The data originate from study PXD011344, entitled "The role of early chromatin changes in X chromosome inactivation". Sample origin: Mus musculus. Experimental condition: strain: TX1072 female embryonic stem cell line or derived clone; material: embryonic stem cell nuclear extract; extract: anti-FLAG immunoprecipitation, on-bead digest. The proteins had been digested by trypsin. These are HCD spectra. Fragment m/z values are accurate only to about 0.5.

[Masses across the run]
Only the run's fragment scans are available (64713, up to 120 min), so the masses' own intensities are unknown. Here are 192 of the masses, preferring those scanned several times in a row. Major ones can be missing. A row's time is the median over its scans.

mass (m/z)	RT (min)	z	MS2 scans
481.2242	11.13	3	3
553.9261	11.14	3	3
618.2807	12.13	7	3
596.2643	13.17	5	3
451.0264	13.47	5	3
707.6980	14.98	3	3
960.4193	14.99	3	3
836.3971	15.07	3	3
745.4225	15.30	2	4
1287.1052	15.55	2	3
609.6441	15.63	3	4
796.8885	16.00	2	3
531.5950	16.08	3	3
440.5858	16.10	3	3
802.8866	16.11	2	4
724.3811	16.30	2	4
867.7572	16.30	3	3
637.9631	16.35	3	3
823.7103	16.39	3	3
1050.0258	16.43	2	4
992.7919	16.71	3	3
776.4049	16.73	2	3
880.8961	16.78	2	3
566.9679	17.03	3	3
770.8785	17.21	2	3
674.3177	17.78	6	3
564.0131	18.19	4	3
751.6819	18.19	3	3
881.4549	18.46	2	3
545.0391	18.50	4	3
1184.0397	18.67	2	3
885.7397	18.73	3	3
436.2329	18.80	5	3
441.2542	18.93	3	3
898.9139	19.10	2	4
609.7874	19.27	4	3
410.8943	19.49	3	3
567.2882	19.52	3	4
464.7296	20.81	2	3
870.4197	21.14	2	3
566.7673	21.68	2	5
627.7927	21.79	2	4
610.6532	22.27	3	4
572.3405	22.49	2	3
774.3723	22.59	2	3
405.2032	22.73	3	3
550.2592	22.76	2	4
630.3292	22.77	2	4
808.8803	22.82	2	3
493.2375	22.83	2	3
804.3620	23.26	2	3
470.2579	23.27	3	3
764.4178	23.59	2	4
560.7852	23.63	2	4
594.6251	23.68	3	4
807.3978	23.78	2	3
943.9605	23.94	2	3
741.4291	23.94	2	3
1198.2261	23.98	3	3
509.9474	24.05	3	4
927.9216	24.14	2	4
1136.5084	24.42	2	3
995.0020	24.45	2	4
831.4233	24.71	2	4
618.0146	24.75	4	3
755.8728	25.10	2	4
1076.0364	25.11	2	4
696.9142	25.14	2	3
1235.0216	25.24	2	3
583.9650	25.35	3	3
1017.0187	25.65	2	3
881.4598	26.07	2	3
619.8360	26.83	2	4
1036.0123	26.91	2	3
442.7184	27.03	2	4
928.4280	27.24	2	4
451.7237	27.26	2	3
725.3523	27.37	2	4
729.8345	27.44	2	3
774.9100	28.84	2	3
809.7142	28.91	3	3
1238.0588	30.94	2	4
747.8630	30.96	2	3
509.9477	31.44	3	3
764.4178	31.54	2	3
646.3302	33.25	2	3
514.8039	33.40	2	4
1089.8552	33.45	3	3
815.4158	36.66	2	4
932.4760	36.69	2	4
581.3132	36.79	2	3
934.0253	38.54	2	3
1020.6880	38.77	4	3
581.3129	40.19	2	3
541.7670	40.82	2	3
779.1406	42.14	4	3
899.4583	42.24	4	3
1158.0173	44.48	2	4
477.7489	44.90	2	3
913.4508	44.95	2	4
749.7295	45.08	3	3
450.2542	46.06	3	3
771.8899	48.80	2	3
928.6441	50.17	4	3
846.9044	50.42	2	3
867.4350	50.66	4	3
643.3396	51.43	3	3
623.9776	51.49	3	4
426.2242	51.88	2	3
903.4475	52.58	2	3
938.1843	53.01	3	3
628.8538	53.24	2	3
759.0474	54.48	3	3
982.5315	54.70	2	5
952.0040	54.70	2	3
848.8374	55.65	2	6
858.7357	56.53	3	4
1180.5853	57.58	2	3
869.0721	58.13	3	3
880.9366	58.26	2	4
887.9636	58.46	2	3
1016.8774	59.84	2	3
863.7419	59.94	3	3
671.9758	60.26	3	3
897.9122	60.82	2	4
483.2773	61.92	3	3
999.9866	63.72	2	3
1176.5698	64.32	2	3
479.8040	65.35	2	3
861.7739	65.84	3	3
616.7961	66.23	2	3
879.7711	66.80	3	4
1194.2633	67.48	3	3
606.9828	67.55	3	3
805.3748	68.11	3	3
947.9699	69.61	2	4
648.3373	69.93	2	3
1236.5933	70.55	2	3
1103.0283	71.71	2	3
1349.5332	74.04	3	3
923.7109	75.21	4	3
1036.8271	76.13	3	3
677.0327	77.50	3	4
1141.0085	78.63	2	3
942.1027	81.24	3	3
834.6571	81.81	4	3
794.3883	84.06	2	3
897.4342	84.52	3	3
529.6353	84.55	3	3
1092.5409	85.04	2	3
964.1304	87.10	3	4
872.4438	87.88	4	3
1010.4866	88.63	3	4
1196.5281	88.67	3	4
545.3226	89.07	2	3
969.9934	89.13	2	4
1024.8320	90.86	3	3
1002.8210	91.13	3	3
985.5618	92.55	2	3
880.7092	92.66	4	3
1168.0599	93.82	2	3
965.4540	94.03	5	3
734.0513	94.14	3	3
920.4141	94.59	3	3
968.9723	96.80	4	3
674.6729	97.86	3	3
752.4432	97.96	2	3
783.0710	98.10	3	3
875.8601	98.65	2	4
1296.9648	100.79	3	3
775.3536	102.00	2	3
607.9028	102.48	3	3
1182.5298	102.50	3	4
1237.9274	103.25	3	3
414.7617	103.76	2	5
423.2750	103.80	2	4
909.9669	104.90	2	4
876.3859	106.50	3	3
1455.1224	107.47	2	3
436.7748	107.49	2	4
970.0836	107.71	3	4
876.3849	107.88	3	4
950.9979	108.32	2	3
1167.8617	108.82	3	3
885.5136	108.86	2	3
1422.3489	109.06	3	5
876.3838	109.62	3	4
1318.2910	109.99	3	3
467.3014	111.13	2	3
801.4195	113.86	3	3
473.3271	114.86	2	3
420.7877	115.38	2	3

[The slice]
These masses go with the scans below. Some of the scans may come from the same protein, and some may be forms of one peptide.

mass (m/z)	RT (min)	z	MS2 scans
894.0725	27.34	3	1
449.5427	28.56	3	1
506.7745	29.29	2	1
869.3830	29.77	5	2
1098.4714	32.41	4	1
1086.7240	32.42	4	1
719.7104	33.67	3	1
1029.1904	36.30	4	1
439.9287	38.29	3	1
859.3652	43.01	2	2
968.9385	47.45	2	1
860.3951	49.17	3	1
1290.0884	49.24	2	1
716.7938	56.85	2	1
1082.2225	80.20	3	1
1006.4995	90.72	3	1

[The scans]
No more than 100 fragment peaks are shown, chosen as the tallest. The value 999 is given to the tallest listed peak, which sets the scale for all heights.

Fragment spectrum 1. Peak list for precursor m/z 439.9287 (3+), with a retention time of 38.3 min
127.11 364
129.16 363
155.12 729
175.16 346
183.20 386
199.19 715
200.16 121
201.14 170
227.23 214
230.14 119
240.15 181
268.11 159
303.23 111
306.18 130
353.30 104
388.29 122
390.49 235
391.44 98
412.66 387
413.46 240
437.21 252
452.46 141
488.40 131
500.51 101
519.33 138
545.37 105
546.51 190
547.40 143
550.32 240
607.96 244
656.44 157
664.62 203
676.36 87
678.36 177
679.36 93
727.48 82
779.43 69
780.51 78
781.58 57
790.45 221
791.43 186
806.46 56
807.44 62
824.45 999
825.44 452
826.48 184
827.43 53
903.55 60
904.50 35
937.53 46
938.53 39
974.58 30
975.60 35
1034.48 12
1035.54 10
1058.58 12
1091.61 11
Ranked matches:
1. ILGPIPAHMIQK 99%
Annotated peaks:
m/z 129.16: y1-H2O
m/z 199.19: a2
m/z 227.23: b2
m/z 353.30: a4
m/z 388.29: y3
m/z 412.66: y7^2
m/z 519.33: y4
m/z 546.51: y10^2
m/z 656.44: y5
m/z 727.48: y6
m/z 807.44: y7-NH3
m/z 824.45: y7
m/z 825.44: y7 M+1
m/z 937.53: y8
m/z 1034.48: y9
m/z 1091.61: y10

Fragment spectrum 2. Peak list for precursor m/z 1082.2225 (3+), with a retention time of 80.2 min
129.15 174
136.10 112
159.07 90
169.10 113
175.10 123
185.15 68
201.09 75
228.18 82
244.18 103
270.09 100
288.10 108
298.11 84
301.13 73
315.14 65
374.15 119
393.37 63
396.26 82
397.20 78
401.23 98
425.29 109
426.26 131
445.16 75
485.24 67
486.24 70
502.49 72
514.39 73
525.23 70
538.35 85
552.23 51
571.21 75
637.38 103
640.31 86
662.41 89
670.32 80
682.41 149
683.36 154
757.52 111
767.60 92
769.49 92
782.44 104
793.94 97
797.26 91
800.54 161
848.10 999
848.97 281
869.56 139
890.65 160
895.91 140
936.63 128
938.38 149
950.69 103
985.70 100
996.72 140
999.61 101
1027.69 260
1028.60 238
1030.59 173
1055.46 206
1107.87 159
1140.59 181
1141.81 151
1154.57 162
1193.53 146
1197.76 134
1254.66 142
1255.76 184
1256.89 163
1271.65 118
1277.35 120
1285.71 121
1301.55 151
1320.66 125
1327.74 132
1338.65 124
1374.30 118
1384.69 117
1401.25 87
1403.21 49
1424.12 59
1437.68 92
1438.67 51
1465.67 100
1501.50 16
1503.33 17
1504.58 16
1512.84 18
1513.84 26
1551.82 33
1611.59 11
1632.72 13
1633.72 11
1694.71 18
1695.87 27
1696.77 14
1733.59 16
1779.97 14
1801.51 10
Ranked matches:
1. VKGPIMSQYDNMTPAVQEDLGGIYVIHLR 99%
Annotated peaks:
m/z 136.10: immonium Y
m/z 175.10: y1
m/z 228.18: b2
m/z 270.09: y2-H2O or y4^2
m/z 288.10: y2
m/z 425.29: y3
m/z 514.39: y9^2
m/z 538.35: y4
m/z 571.21: y10^2
m/z 637.38: y5
m/z 800.54: y6
m/z 890.65: y16^2
m/z 1027.69: y9
m/z 1140.59: y10
m/z 1255.76: y11
m/z 1256.89: y11 M+1
m/z 1384.69: y12
m/z 1437.68: a13
m/z 1465.67: b13
m/z 1512.84: y13
m/z 1779.97: y16

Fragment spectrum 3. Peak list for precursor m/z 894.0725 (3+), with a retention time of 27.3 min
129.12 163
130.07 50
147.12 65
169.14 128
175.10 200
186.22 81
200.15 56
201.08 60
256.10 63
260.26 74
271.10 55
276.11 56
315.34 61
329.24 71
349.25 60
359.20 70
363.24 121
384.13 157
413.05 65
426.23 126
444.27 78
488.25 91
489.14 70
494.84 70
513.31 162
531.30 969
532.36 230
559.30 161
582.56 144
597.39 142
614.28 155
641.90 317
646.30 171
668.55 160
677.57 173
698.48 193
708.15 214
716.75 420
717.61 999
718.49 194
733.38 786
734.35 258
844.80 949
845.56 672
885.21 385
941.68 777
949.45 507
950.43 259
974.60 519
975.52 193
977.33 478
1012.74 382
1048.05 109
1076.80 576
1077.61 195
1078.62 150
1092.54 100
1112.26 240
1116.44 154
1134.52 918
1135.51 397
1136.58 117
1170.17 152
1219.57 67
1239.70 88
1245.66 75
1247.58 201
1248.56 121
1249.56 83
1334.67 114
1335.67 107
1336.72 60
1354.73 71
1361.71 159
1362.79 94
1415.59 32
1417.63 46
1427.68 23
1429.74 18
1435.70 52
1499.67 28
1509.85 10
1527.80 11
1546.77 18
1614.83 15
Ranked matches:
1. GKEESCVPASQETSLGQDTSDPASTR 99%
Annotated peaks:
m/z 169.14: b2-NH3
m/z 175.10: y1
m/z 186.22: b2
m/z 276.11: y2
m/z 363.24: y3
m/z 426.23: b4-H2O
m/z 444.27: b4
m/z 494.84: b10^2
m/z 513.31: y5-H2O or b5-H2O
m/z 531.30: y5 or b5
m/z 646.30: y6
m/z 717.61: b14^2
m/z 733.38: y7 or b7
m/z 949.45: y9
m/z 950.43: y9 M+1
m/z 974.60: y19^2 or b19^2
m/z 1116.44: b11
m/z 1134.52: y11
m/z 1135.51: y11 M+1
m/z 1245.66: b12
m/z 1247.58: y12
m/z 1248.56: y12 M+1
m/z 1334.67: y13
m/z 1335.67: y13 M+1
m/z 1415.59: b14-H2O
m/z 1417.63: y14-H2O
m/z 1435.70: y14
m/z 1546.77: b15

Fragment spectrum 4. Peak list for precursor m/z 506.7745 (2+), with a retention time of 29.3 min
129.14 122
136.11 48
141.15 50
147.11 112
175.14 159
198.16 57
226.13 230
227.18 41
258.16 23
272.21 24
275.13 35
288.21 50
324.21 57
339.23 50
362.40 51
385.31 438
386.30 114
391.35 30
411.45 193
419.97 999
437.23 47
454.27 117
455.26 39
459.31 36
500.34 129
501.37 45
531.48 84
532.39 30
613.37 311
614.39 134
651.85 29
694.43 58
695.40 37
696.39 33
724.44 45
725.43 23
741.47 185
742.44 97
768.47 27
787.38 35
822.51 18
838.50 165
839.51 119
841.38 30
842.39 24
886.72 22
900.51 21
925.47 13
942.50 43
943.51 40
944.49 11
Ranked matches:
1. SSPQLDPLR 99%
Annotated peaks:
m/z 147.11: a2
m/z 175.14: b2 or y1
m/z 272.21: b3
m/z 288.21: y2
m/z 385.31: y3
m/z 386.30: y3 M+1
m/z 419.97: y7^2
m/z 454.27: y8-H2O^2
m/z 500.34: y4
m/z 501.37: y4 M+1
m/z 613.37: y5
m/z 614.39: y5 M+1
m/z 724.44: y6-NH3
m/z 725.43: b7
m/z 741.47: y6
m/z 742.44: y6 M+1
m/z 838.50: y7 or b8
m/z 925.47: y8

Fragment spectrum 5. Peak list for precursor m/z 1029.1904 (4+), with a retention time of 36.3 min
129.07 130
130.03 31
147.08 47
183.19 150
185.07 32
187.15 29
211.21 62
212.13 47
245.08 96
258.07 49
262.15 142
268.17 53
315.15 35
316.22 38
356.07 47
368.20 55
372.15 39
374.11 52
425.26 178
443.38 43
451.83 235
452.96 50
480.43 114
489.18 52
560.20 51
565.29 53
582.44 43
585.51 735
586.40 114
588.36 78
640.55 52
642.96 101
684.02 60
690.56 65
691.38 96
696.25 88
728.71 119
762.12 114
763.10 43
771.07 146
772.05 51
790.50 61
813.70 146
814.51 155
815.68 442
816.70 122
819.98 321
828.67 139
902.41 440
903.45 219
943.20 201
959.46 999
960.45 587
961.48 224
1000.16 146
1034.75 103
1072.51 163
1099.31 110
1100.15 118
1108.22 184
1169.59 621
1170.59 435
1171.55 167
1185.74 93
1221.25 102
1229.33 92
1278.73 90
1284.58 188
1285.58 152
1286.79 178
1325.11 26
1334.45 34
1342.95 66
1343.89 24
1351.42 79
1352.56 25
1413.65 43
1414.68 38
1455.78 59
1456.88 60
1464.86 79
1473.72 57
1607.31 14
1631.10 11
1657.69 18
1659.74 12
Ranked matches:
1. QEKPVNGEDKGDSGVDTQNSEGNADEEDPLGPNCYYDK 99%
Annotated peaks:
m/z 129.07: y1-H2O
m/z 147.08: y1
m/z 245.08: y2-NH3
m/z 258.07: b2
m/z 262.15: y2
m/z 368.20: b3-H2O
m/z 425.26: y3
m/z 451.83: y7^2
m/z 480.43: y8^2
m/z 565.29: b5-NH3
m/z 582.44: b5
m/z 585.51: y10^2
m/z 588.36: y4
m/z 642.96: y11^2
m/z 691.38: y5
m/z 696.25: b6 or b20^3
m/z 771.07: b15^2
m/z 819.98: b24^3
m/z 828.67: b16^2
m/z 902.41: y7
m/z 903.45: y7 M+1
m/z 943.20: b18^2
m/z 959.46: y8
m/z 960.45: y8 M+1
m/z 1000.16: b19^2
m/z 1072.51: y9
m/z 1099.31: b21-H2O^2
m/z 1108.22: b21^2
m/z 1169.59: y10
m/z 1170.59: y10 M+1
m/z 1221.25: y22-H2O^2
m/z 1229.33: b24^2
m/z 1278.73: y23-H2O^2
m/z 1284.58: y11
m/z 1285.58: y11 M+1
m/z 1286.79: b25^2
m/z 1413.65: y12
m/z 1414.68: y12 M+1
m/z 1657.69: y14

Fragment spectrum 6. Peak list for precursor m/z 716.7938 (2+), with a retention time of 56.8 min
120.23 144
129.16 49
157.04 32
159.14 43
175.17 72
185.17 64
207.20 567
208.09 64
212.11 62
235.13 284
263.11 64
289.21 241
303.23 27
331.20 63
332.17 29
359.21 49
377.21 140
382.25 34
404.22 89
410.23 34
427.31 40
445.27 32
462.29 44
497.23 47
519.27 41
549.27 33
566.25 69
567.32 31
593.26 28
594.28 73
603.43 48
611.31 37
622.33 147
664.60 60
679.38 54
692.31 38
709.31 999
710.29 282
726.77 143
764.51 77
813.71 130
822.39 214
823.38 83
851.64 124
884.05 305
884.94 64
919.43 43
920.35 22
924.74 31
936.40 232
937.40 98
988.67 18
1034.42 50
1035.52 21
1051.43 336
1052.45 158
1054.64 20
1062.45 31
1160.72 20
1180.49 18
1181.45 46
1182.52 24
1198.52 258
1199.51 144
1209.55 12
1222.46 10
Ranked matches:
1. SFFDNISCDDNR 99%
Annotated peaks:
m/z 120.23: immonium F
m/z 175.17: y1
m/z 207.20: a2
m/z 235.13: b2
m/z 289.21: y2
m/z 382.25: b3
m/z 404.22: y3
m/z 497.23: b4
m/z 519.27: y4
m/z 593.26: b5-H2O
m/z 594.28: b5-NH3
m/z 611.31: b5
m/z 622.33: y5
m/z 692.31: y6-NH3
m/z 709.31: y6
m/z 710.29: y6 M+1
m/z 822.39: y7
m/z 823.38: y7 M+1
m/z 919.43: y8-NH3
m/z 920.35: y8-NH3 M+1
m/z 936.40: y8
m/z 937.40: y8 M+1
m/z 1034.42: y9-NH3
m/z 1035.52: y9-NH3 M+1
m/z 1051.43: y9
m/z 1052.45: y9 M+1
m/z 1180.49: y10-H2O
m/z 1181.45: y10-NH3
m/z 1182.52: y10-NH3 M+1
m/z 1198.52: y10
m/z 1199.51: y10 M+1

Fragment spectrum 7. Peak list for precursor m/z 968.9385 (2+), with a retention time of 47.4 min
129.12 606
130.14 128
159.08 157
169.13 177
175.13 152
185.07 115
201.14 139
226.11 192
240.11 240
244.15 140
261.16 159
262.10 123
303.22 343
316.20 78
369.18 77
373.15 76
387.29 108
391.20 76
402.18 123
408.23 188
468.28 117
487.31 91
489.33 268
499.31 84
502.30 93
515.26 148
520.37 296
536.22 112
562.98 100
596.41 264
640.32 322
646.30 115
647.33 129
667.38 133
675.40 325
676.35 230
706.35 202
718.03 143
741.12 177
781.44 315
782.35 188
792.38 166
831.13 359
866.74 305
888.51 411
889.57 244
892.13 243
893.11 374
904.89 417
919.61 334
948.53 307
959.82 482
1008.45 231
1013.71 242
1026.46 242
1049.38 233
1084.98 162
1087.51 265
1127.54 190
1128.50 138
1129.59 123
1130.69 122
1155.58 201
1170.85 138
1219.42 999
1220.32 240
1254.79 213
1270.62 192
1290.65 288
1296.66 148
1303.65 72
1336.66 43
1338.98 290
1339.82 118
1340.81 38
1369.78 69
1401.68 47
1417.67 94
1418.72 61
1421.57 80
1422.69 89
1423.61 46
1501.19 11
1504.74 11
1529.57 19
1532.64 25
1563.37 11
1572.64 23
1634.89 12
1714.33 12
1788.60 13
Ranked matches:
1. FEKDFDFESANAQFNK 99%
Annotated peaks:
m/z 129.12: y1-H2O
m/z 244.15: y2-NH3
m/z 261.16: y2
m/z 387.29: b3-H2O
m/z 391.20: y3-NH3
m/z 408.23: y3
m/z 502.30: b4-H2O
m/z 520.37: b4
m/z 536.22: y4
m/z 667.38: b5
m/z 792.38: y7
m/z 831.13: y14^2
m/z 959.82: parent-H2O^2
m/z 1008.45: y9
m/z 1127.54: b9-H2O
m/z 1155.58: y10
m/z 1270.62: y11
m/z 1401.68: b12
m/z 1417.67: y12
m/z 1418.72: y12 M+1
m/z 1529.57: b13
m/z 1532.64: y13

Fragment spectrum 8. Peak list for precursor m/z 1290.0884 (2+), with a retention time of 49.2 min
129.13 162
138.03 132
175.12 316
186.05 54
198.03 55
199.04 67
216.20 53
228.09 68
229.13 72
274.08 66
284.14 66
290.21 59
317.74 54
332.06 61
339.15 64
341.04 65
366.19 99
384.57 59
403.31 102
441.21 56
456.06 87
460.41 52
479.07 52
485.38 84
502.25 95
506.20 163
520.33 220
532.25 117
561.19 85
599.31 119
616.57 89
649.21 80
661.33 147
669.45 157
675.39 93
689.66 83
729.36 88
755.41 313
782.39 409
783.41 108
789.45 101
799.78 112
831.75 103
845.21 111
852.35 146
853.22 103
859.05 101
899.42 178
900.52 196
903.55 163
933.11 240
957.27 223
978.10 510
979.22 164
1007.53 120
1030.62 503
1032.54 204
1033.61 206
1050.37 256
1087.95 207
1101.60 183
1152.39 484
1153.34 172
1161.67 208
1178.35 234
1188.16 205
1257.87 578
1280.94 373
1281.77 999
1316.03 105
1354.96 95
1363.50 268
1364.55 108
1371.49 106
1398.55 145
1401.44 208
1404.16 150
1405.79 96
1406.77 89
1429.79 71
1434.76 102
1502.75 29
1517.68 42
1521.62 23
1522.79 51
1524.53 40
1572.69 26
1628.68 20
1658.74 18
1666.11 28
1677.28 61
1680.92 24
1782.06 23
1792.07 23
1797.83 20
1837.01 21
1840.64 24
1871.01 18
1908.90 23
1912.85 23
Relative to scan 7, the neutral mass is about 642.30 Da heavier. Recurring here: that scan's b4 and b12. Moved by the same mass: scan 7's y2 to 903.55 (y7 here), y3 to 1050.37 (y8 here), y4 to 1178.35 (y9 here), y7 to 1434.76 (y12 here), y10 to 1797.83 (y15 here).
Ranked matches:
1. FEKDFDFESANAQFNKEEIDR 99%
Annotated peaks:
m/z 175.12: y1
m/z 290.21: y2
m/z 403.31: y3
m/z 502.25: b4-H2O
m/z 520.33: b4
m/z 532.25: y4
m/z 649.21: b5-H2O
m/z 661.33: y5
m/z 782.39: b6
m/z 783.41: b6 M+1
m/z 789.45: y6
m/z 899.42: y15^2
m/z 903.55: y7
m/z 1030.62: y17^2
m/z 1050.37: y8
m/z 1087.95: y18^2
m/z 1152.39: y19^2
m/z 1178.35: y9
m/z 1280.94: parent-H2O^2
m/z 1281.77: parent-NH3^2
m/z 1363.50: y11
m/z 1364.55: y11 M+1
m/z 1401.44: b12
m/z 1434.76: y12
m/z 1521.62: y13
m/z 1658.74: b14-H2O
m/z 1797.83: y15
m/z 1912.85: y16

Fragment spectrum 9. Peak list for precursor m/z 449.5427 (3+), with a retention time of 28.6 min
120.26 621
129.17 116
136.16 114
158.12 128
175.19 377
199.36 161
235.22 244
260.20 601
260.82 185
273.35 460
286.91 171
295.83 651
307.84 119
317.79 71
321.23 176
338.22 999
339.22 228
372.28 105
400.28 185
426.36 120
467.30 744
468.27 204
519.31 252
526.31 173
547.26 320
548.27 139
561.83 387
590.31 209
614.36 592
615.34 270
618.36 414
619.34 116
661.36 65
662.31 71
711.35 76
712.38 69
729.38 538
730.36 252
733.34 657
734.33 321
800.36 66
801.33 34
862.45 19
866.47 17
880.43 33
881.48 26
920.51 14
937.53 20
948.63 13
Ranked matches:
1. GGREFADFEYR 99%
Annotated peaks:
m/z 120.26: immonium F
m/z 136.16: immonium Y
m/z 158.12: y1-NH3
m/z 175.19: y1
m/z 307.84: y4^2
m/z 321.23: y2-NH3
m/z 338.22: y2
m/z 372.28: a4
m/z 400.28: b4
m/z 467.30: y3
m/z 468.27: y3 M+1
m/z 547.26: b5
m/z 548.27: b5 M+1
m/z 614.36: y4
m/z 615.34: y4 M+1
m/z 618.36: b6
m/z 619.34: b6 M+1
m/z 711.35: y5-H2O
m/z 729.38: y5
m/z 730.36: y5 M+1
m/z 733.34: b7
m/z 734.33: b7 M+1
m/z 800.36: y6
m/z 801.33: y6 M+1
m/z 862.45: b8-H2O
m/z 880.43: b8

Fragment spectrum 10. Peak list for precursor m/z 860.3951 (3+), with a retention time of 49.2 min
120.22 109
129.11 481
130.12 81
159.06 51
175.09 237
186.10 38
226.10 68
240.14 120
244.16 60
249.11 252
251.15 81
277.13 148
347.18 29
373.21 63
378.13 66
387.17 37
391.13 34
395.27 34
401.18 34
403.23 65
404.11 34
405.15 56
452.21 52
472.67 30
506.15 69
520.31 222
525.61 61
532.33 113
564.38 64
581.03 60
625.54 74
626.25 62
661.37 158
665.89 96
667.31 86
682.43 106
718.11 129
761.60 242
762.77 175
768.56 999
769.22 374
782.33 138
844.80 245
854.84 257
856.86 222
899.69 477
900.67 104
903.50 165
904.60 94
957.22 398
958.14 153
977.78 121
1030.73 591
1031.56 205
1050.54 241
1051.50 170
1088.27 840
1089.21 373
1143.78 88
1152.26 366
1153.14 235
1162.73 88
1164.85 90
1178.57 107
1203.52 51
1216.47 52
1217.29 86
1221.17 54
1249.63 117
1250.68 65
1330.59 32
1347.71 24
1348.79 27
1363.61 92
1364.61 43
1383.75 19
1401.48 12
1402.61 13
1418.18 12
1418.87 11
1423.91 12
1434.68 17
Same neutral mass as scan 8, in a different charge state and at about the same time. Shared peaks include that scan's y8, y9, y11, y12, y15^2, y17^2, y18^2 and y19^2.
Ranked matches:
1. FEKDFDFESANAQFNKEEIDR 99%
Annotated peaks:
m/z 175.09: y1
m/z 249.11: a2
m/z 277.13: b2
m/z 387.17: b3-H2O
m/z 395.27: y6^2
m/z 403.23: y3
m/z 405.15: b3
m/z 452.21: y7^2
m/z 520.31: b4
m/z 532.33: y4
m/z 625.54: y10^2
m/z 661.37: y5
m/z 665.89: b11^2
m/z 667.31: b5
m/z 682.43: y11^2
m/z 718.11: y12^2
m/z 761.60: y13^2
m/z 768.56: y19^3
m/z 782.33: b6
m/z 899.69: y15^2
m/z 903.50: y7
m/z 904.60: y7 M+1
m/z 957.22: y16^2
m/z 1030.73: y17^2
m/z 1050.54: y8
m/z 1051.50: y8 M+1
m/z 1088.27: y18^2
m/z 1152.26: y19^2
m/z 1178.57: y9
m/z 1203.52: b20^2
m/z 1249.63: y10
m/z 1250.68: y10 M+1
m/z 1330.59: b11
m/z 1363.61: y11
m/z 1364.61: y11 M+1
m/z 1434.68: y12

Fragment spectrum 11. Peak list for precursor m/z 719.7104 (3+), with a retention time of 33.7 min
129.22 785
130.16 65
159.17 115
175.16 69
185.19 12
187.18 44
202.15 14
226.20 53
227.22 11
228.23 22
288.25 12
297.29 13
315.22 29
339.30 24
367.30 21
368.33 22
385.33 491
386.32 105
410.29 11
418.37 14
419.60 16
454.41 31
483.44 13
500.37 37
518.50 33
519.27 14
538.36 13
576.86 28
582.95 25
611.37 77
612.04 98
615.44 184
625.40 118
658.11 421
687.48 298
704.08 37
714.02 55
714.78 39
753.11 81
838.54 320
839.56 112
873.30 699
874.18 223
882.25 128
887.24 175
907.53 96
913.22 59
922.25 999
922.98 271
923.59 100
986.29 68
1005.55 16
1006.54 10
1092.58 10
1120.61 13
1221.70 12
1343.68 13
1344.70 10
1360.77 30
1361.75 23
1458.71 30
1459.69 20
Ranked matches:
1. SVKPQLAQGRSS[+79.9663]PQLDPLR 95%
Annotated peaks:
m/z 159.17: a2
m/z 175.16: y1
m/z 187.18: b2
m/z 315.22: b3
m/z 367.30: y3-H2O
m/z 368.33: y3-NH3
m/z 385.33: y3
m/z 386.32: y3 M+1
m/z 454.41: y8-H3PO4^2
m/z 500.37: y4
m/z 582.95: y15^3
m/z 611.37: b12-H3PO4^2
m/z 615.44: y16^3
m/z 658.11: y17^3
m/z 687.48: parent-H3PO4^3
m/z 704.08: y13-H3PO4^2
m/z 714.02: parent-H2O^3
m/z 753.11: y13^2
m/z 838.54: y7
m/z 839.56: y7 M+1
m/z 873.30: y15^2 or y16-H3PO4^2
m/z 887.24: b16^2
m/z 907.53: y8-H3PO4
m/z 913.22: y16-H2O^2
m/z 922.25: y16^2
m/z 986.29: y17^2
m/z 1092.58: y9
m/z 1221.70: b12-H3PO4

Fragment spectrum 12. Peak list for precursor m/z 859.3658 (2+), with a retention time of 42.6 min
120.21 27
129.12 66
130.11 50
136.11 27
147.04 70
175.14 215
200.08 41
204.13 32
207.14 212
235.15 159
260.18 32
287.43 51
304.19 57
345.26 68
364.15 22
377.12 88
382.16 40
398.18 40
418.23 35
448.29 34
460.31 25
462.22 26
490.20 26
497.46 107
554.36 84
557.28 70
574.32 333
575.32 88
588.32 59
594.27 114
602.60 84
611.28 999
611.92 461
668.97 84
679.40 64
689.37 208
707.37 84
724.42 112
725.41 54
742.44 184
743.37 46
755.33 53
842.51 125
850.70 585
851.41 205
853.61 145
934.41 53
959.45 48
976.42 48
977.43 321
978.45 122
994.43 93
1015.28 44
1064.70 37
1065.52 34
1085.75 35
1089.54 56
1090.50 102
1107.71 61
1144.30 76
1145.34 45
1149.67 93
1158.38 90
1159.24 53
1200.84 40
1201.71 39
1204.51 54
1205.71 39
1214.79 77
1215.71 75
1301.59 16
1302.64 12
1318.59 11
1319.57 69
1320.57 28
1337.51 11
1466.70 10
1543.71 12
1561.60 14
Against scan 6, the neutral mass is about 285.14 Da heavier. The peaks in common include that scan's b2, b3, b5 and y1. Shifted by that mass: that scan's y2 to 574.32 (y4 here), y3 to 689.37 (y5 here), y6 to 994.43 (y8 here).
Ranked matches:
1. SFFDNISCDDNRER 98%
Annotated peaks:
m/z 120.21: immonium F
m/z 175.14: y1
m/z 207.14: a2
m/z 235.15: b2
m/z 304.19: y2
m/z 364.15: b3-H2O
m/z 382.16: b3
m/z 460.31: y3
m/z 554.36: y9^2
m/z 557.28: y4-NH3
m/z 574.32: y4
m/z 575.32: y4 M+1
m/z 594.27: b5-NH3
m/z 611.28: b5
m/z 668.97: y11^2
m/z 689.37: y5
m/z 707.37: b6-NH3
m/z 724.42: b6
m/z 725.41: b6 M+1
m/z 742.44: y12^2
m/z 850.70: parent-H2O^2
m/z 976.42: y8-H2O
m/z 977.43: y8-NH3
m/z 978.45: y8-NH3 M+1
m/z 994.43: y8
m/z 1089.54: y9-H2O
m/z 1090.50: y9-NH3
m/z 1204.51: y10-NH3
m/z 1205.71: y10-NH3 M+1
m/z 1318.59: y11-H2O
m/z 1319.57: y11-NH3
m/z 1320.57: y11-NH3 M+1
m/z 1466.70: y12-NH3
m/z 1543.71: b13

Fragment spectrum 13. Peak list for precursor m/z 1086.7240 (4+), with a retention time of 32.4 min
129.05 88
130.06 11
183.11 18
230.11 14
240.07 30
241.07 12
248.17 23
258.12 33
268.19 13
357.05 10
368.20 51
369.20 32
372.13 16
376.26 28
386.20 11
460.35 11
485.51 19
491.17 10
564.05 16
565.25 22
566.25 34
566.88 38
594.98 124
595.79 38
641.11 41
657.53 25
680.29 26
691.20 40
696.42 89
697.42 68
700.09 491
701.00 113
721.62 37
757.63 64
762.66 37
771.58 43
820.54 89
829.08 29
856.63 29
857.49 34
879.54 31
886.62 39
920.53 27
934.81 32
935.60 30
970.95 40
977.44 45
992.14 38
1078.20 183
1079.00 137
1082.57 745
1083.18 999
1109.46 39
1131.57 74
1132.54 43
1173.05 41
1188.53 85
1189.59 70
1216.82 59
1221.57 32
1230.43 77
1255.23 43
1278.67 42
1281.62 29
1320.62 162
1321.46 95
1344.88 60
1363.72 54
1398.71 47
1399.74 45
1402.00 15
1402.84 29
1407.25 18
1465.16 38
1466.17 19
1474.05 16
Relative to scan 5, this peptide measures about 230.13 Da heavier. Shared peaks include scan 5's b2 and b16^2. Shifted by that mass, divided by the ion's charge: scan 5's y10^2 to 700.09 (y12^2 here), y11^2 to 757.63 (y13^2 here).
Ranked matches:
1. QEKPVN[+0.9840]GEDKGDSGVDTQNSEGNADEEDPLGPNCYYDKTK 90%
Annotated peaks:
m/z 129.05: y1-H2O
m/z 240.07: b2-H2O
m/z 248.17: y2
m/z 258.12: b2
m/z 368.20: b3-H2O
m/z 376.26: y3
m/z 386.20: b3
m/z 565.25: b5-NH3
m/z 566.25: y9^2
m/z 594.98: y10^2
m/z 680.29: b6-NH3
m/z 696.42: b20^3
m/z 700.09: y12^2
m/z 757.63: y13^2
m/z 771.58: b15^2
m/z 829.08: b16^2
m/z 879.54: b17^2
m/z 886.62: y15^2
m/z 920.53: y7
m/z 1082.57: parent-H2O^4
m/z 1109.46: b10-NH3
m/z 1131.57: y9
m/z 1132.54: y9 M+1
m/z 1173.05: y21^2
m/z 1188.53: y10
m/z 1189.59: y10 M+1
m/z 1281.62: b12-NH3
m/z 1320.62: y37^3
m/z 1344.88: y24^2
m/z 1398.71: y12
m/z 1399.74: y12 M+1

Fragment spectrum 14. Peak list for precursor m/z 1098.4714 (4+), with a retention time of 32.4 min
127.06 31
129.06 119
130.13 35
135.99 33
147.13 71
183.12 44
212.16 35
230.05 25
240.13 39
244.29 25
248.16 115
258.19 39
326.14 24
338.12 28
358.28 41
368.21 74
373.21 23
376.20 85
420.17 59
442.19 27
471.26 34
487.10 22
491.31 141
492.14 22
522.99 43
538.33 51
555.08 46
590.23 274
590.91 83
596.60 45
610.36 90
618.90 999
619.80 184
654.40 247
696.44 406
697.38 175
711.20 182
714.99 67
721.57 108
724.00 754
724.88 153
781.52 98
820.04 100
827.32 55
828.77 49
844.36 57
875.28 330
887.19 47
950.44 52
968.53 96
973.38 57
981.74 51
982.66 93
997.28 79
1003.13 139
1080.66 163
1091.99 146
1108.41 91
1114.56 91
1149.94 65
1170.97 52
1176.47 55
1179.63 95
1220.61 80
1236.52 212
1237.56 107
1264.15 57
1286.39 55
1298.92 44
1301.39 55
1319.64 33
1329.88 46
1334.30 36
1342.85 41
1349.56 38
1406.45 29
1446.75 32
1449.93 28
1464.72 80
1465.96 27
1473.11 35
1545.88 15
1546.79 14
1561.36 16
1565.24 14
Relative to scan 13, this peptide measures about 46.99 Da heavier. The peaks in common include scan 13's b2, y2 and y3. Shifted by that mass, divided by the ion's charge: scan 13's y9^2 to 590.23, y10^2 to 618.90, y12^2 to 724.00, y13^2 to 781.52.
Ranked matches:
1. QEKPVNGEDKGDSGVDTQNSEGNADEEDPLGPNC[+47.9847]YYDKTK 85%
Annotated peaks:
m/z 129.06: y1-H2O
m/z 135.99: immonium Y
m/z 147.13: y1
m/z 240.13: b2-H2O
m/z 248.16: y2
m/z 258.19: b2
m/z 368.21: b3-H2O
m/z 376.20: y3
m/z 491.31: y4
m/z 492.14: y4 M+1
m/z 590.23: y9^2
m/z 618.90: y10^2
m/z 654.40: y5
m/z 696.44: b6
m/z 697.38: b6 M+1
m/z 721.57: b14^2
m/z 724.00: y12^2
m/z 781.52: y13^2
m/z 820.04: b24^3
m/z 950.44: y7-H2O
m/z 968.53: y7
m/z 982.66: b28^3
m/z 1003.13: y27^3
m/z 1108.41: b21^2
m/z 1179.63: y9
m/z 1236.52: y10
m/z 1237.56: y10 M+1
m/z 1349.56: y11
m/z 1446.75: y12
m/z 1473.11: b28^2

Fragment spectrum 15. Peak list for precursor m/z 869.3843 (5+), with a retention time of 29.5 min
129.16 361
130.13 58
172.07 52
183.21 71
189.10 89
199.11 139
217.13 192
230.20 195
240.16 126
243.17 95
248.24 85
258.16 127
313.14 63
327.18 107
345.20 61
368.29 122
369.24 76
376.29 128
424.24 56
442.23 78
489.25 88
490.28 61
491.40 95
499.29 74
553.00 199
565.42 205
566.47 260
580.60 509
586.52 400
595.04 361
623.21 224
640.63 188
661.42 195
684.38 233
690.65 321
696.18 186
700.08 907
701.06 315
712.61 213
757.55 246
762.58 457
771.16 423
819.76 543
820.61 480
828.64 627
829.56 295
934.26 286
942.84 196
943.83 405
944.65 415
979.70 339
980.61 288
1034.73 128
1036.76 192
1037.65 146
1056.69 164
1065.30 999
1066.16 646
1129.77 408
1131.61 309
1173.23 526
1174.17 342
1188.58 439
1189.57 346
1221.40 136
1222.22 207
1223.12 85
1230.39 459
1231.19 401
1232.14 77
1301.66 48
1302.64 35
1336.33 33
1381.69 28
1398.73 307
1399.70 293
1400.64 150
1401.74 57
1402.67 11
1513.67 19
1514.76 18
Relative to scan 13, this peptide measures about 0.98 Da lighter. Recurring here: that scan's y9, y9^2, y10, y10^2, y12, y12^2, y13^2 and y21^2.
Ranked matches:
1. QEKPVNGEDKGDSGVDTQNSEGNADEEDPLGPNCYYDKTK 99%
Annotated peaks:
m/z 129.16: y1-H2O
m/z 230.20: a2 or y2-H2O
m/z 240.16: b2-H2O
m/z 248.24: y2
m/z 258.16: b2
m/z 368.29: b3-H2O or b7-H2O^2
m/z 376.29: y3
m/z 491.40: y4
m/z 499.29: b9^2
m/z 565.42: b5-NH3
m/z 566.47: y9^2
m/z 595.04: y10^2
m/z 696.18: b6 or b20^3
m/z 700.08: y12^2
m/z 757.55: y13^2
m/z 771.16: b15^2
m/z 819.76: b24^3
m/z 828.64: b16^2
m/z 942.84: b18^2
m/z 979.70: y17^2
m/z 1034.73: b20-H2O^2 or y8
m/z 1036.76: y18^2
m/z 1065.30: y19^2
m/z 1129.77: y20^2
m/z 1131.61: y9
m/z 1173.23: y21^2
m/z 1188.58: y10
m/z 1189.57: y10 M+1
m/z 1230.39: y22^2
m/z 1301.66: y11
m/z 1302.64: y11 M+1
m/z 1381.69: y12-NH3
m/z 1398.73: y12
m/z 1399.70: y12 M+1
m/z 1513.67: y13
m/z 1514.76: y13 M+1

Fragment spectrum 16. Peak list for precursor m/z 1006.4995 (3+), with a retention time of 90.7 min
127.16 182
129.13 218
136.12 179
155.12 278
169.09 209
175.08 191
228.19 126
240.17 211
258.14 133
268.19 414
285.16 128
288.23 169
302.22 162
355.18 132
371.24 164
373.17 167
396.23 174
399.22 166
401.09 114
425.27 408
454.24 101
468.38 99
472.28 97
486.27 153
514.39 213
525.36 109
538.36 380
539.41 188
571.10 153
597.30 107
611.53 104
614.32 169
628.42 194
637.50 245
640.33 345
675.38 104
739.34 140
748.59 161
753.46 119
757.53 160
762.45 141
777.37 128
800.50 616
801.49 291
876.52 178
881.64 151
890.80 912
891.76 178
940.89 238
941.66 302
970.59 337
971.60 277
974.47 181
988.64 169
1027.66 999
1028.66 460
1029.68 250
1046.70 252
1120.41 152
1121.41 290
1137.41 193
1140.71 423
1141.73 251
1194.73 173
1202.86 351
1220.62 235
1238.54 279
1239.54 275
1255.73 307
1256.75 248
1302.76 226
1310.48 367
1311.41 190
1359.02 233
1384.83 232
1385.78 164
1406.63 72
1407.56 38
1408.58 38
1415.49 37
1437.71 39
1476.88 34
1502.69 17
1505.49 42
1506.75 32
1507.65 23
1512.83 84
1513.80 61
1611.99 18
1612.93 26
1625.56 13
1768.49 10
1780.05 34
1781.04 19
Relative to scan 2, the neutral mass is about 227.17 Da lighter. Shared peaks include that scan's y9^2, y10, y10^2, y11, y12, y13, y16 and y16^2. Moved by the same mass: scan 2's b13 to 1238.54 (b11 here).
Ranked matches:
1. GPIMSQYDNMTPAVQEDLGGIYVIHLR 99%
Annotated peaks:
m/z 127.16: a2
m/z 136.12: immonium Y
m/z 155.12: b2
m/z 175.08: y1
m/z 240.17: a3
m/z 268.19: b3
m/z 288.23: y2
m/z 371.24: a4
m/z 399.22: b4
m/z 425.27: y3
m/z 486.27: b5
m/z 514.39: y9^2
m/z 538.36: y4
m/z 571.10: y10^2
m/z 597.30: b6-NH3
m/z 614.32: b6
m/z 628.42: y11^2
m/z 637.50: y5
m/z 753.46: b14^2
m/z 777.37: b7
m/z 800.50: y6
m/z 801.49: y6 M+1
m/z 881.64: y16-H2O^2 or b16^2
m/z 890.80: y16^2
m/z 940.89: y17^2
m/z 970.59: y8
m/z 1027.66: y9
m/z 1028.66: y9 M+1
m/z 1120.41: b10-NH3
m/z 1121.41: y20^2
m/z 1137.41: b10
m/z 1140.71: y10
m/z 1141.73: y10 M+1
m/z 1202.86: y21^2
m/z 1220.62: b11-H2O
m/z 1238.54: b11
m/z 1239.54: b11 M+1
m/z 1255.73: y11
m/z 1256.75: y11 M+1
m/z 1310.48: y23^2
m/z 1384.83: y12
m/z 1385.78: y12 M+1
m/z 1406.63: b13
m/z 1407.56: b13 M+1
m/z 1512.83: y13
m/z 1513.80: y13 M+1
m/z 1611.99: y14
m/z 1780.05: y16
m/z 1781.04: y16 M+1

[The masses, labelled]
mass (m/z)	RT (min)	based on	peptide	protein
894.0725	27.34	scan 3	GKEESCVPASQETSLGQDTSDPASTR	Akap1
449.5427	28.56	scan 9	GGREFADFEYR	Lsm14a
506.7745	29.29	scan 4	SSPQLDPLR	Lsm14a
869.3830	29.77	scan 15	QEKPVNGEDKGDSGVDTQNSEGNADEEDPLGPNCYYDKTK	Lsm14a
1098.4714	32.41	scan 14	QEKPVNGEDKGDSGVDTQNSEGNADEEDPLGPNC[+47.9847]YYDKTK	Lsm14a
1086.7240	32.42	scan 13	QEKPVN[+0.9840]GEDKGDSGVDTQNSEGNADEEDPLGPNCYYDKTK	Lsm14a
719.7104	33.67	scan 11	SVKPQLAQGRSS[+79.9663]PQLDPLR	Lsm14a
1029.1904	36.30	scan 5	QEKPVNGEDKGDSGVDTQNSEGNADEEDPLGPNCYYDK	Lsm14a
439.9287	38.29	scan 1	ILGPIPAHMIQK	Clk4
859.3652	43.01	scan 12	SFFDNISCDDNRER	Lsm14a
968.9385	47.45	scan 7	FEKDFDFESANAQFNK	Lsm14a
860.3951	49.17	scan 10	FEKDFDFESANAQFNKEEIDR	Lsm14a
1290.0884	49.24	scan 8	FEKDFDFESANAQFNKEEIDR	Lsm14a
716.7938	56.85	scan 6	SFFDNISCDDNR	Lsm14a
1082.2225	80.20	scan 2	VKGPIMSQYDNMTPAVQEDLGGIYVIHLR	Arhgap32
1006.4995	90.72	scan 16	GPIMSQYDNMTPAVQEDLGGIYVIHLR	Arhgap32

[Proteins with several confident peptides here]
- Scans 2 and 16: 2 peptides of Rho GTPase-activating protein 32 (Arhgap32, Q811P8). These scans cover residues 1768-1796 of its 2089 residues.
- Scans 4, 5, 6, 7, 8, 9, 10, 11, 12, 13, 14 and 15: 9 peptides of Protein LSM14 homolog A (Lsm14a, Q8K2F8). These scans cover residues 172-190, 291-311, 327-380 and 445-455 of its 462 residues.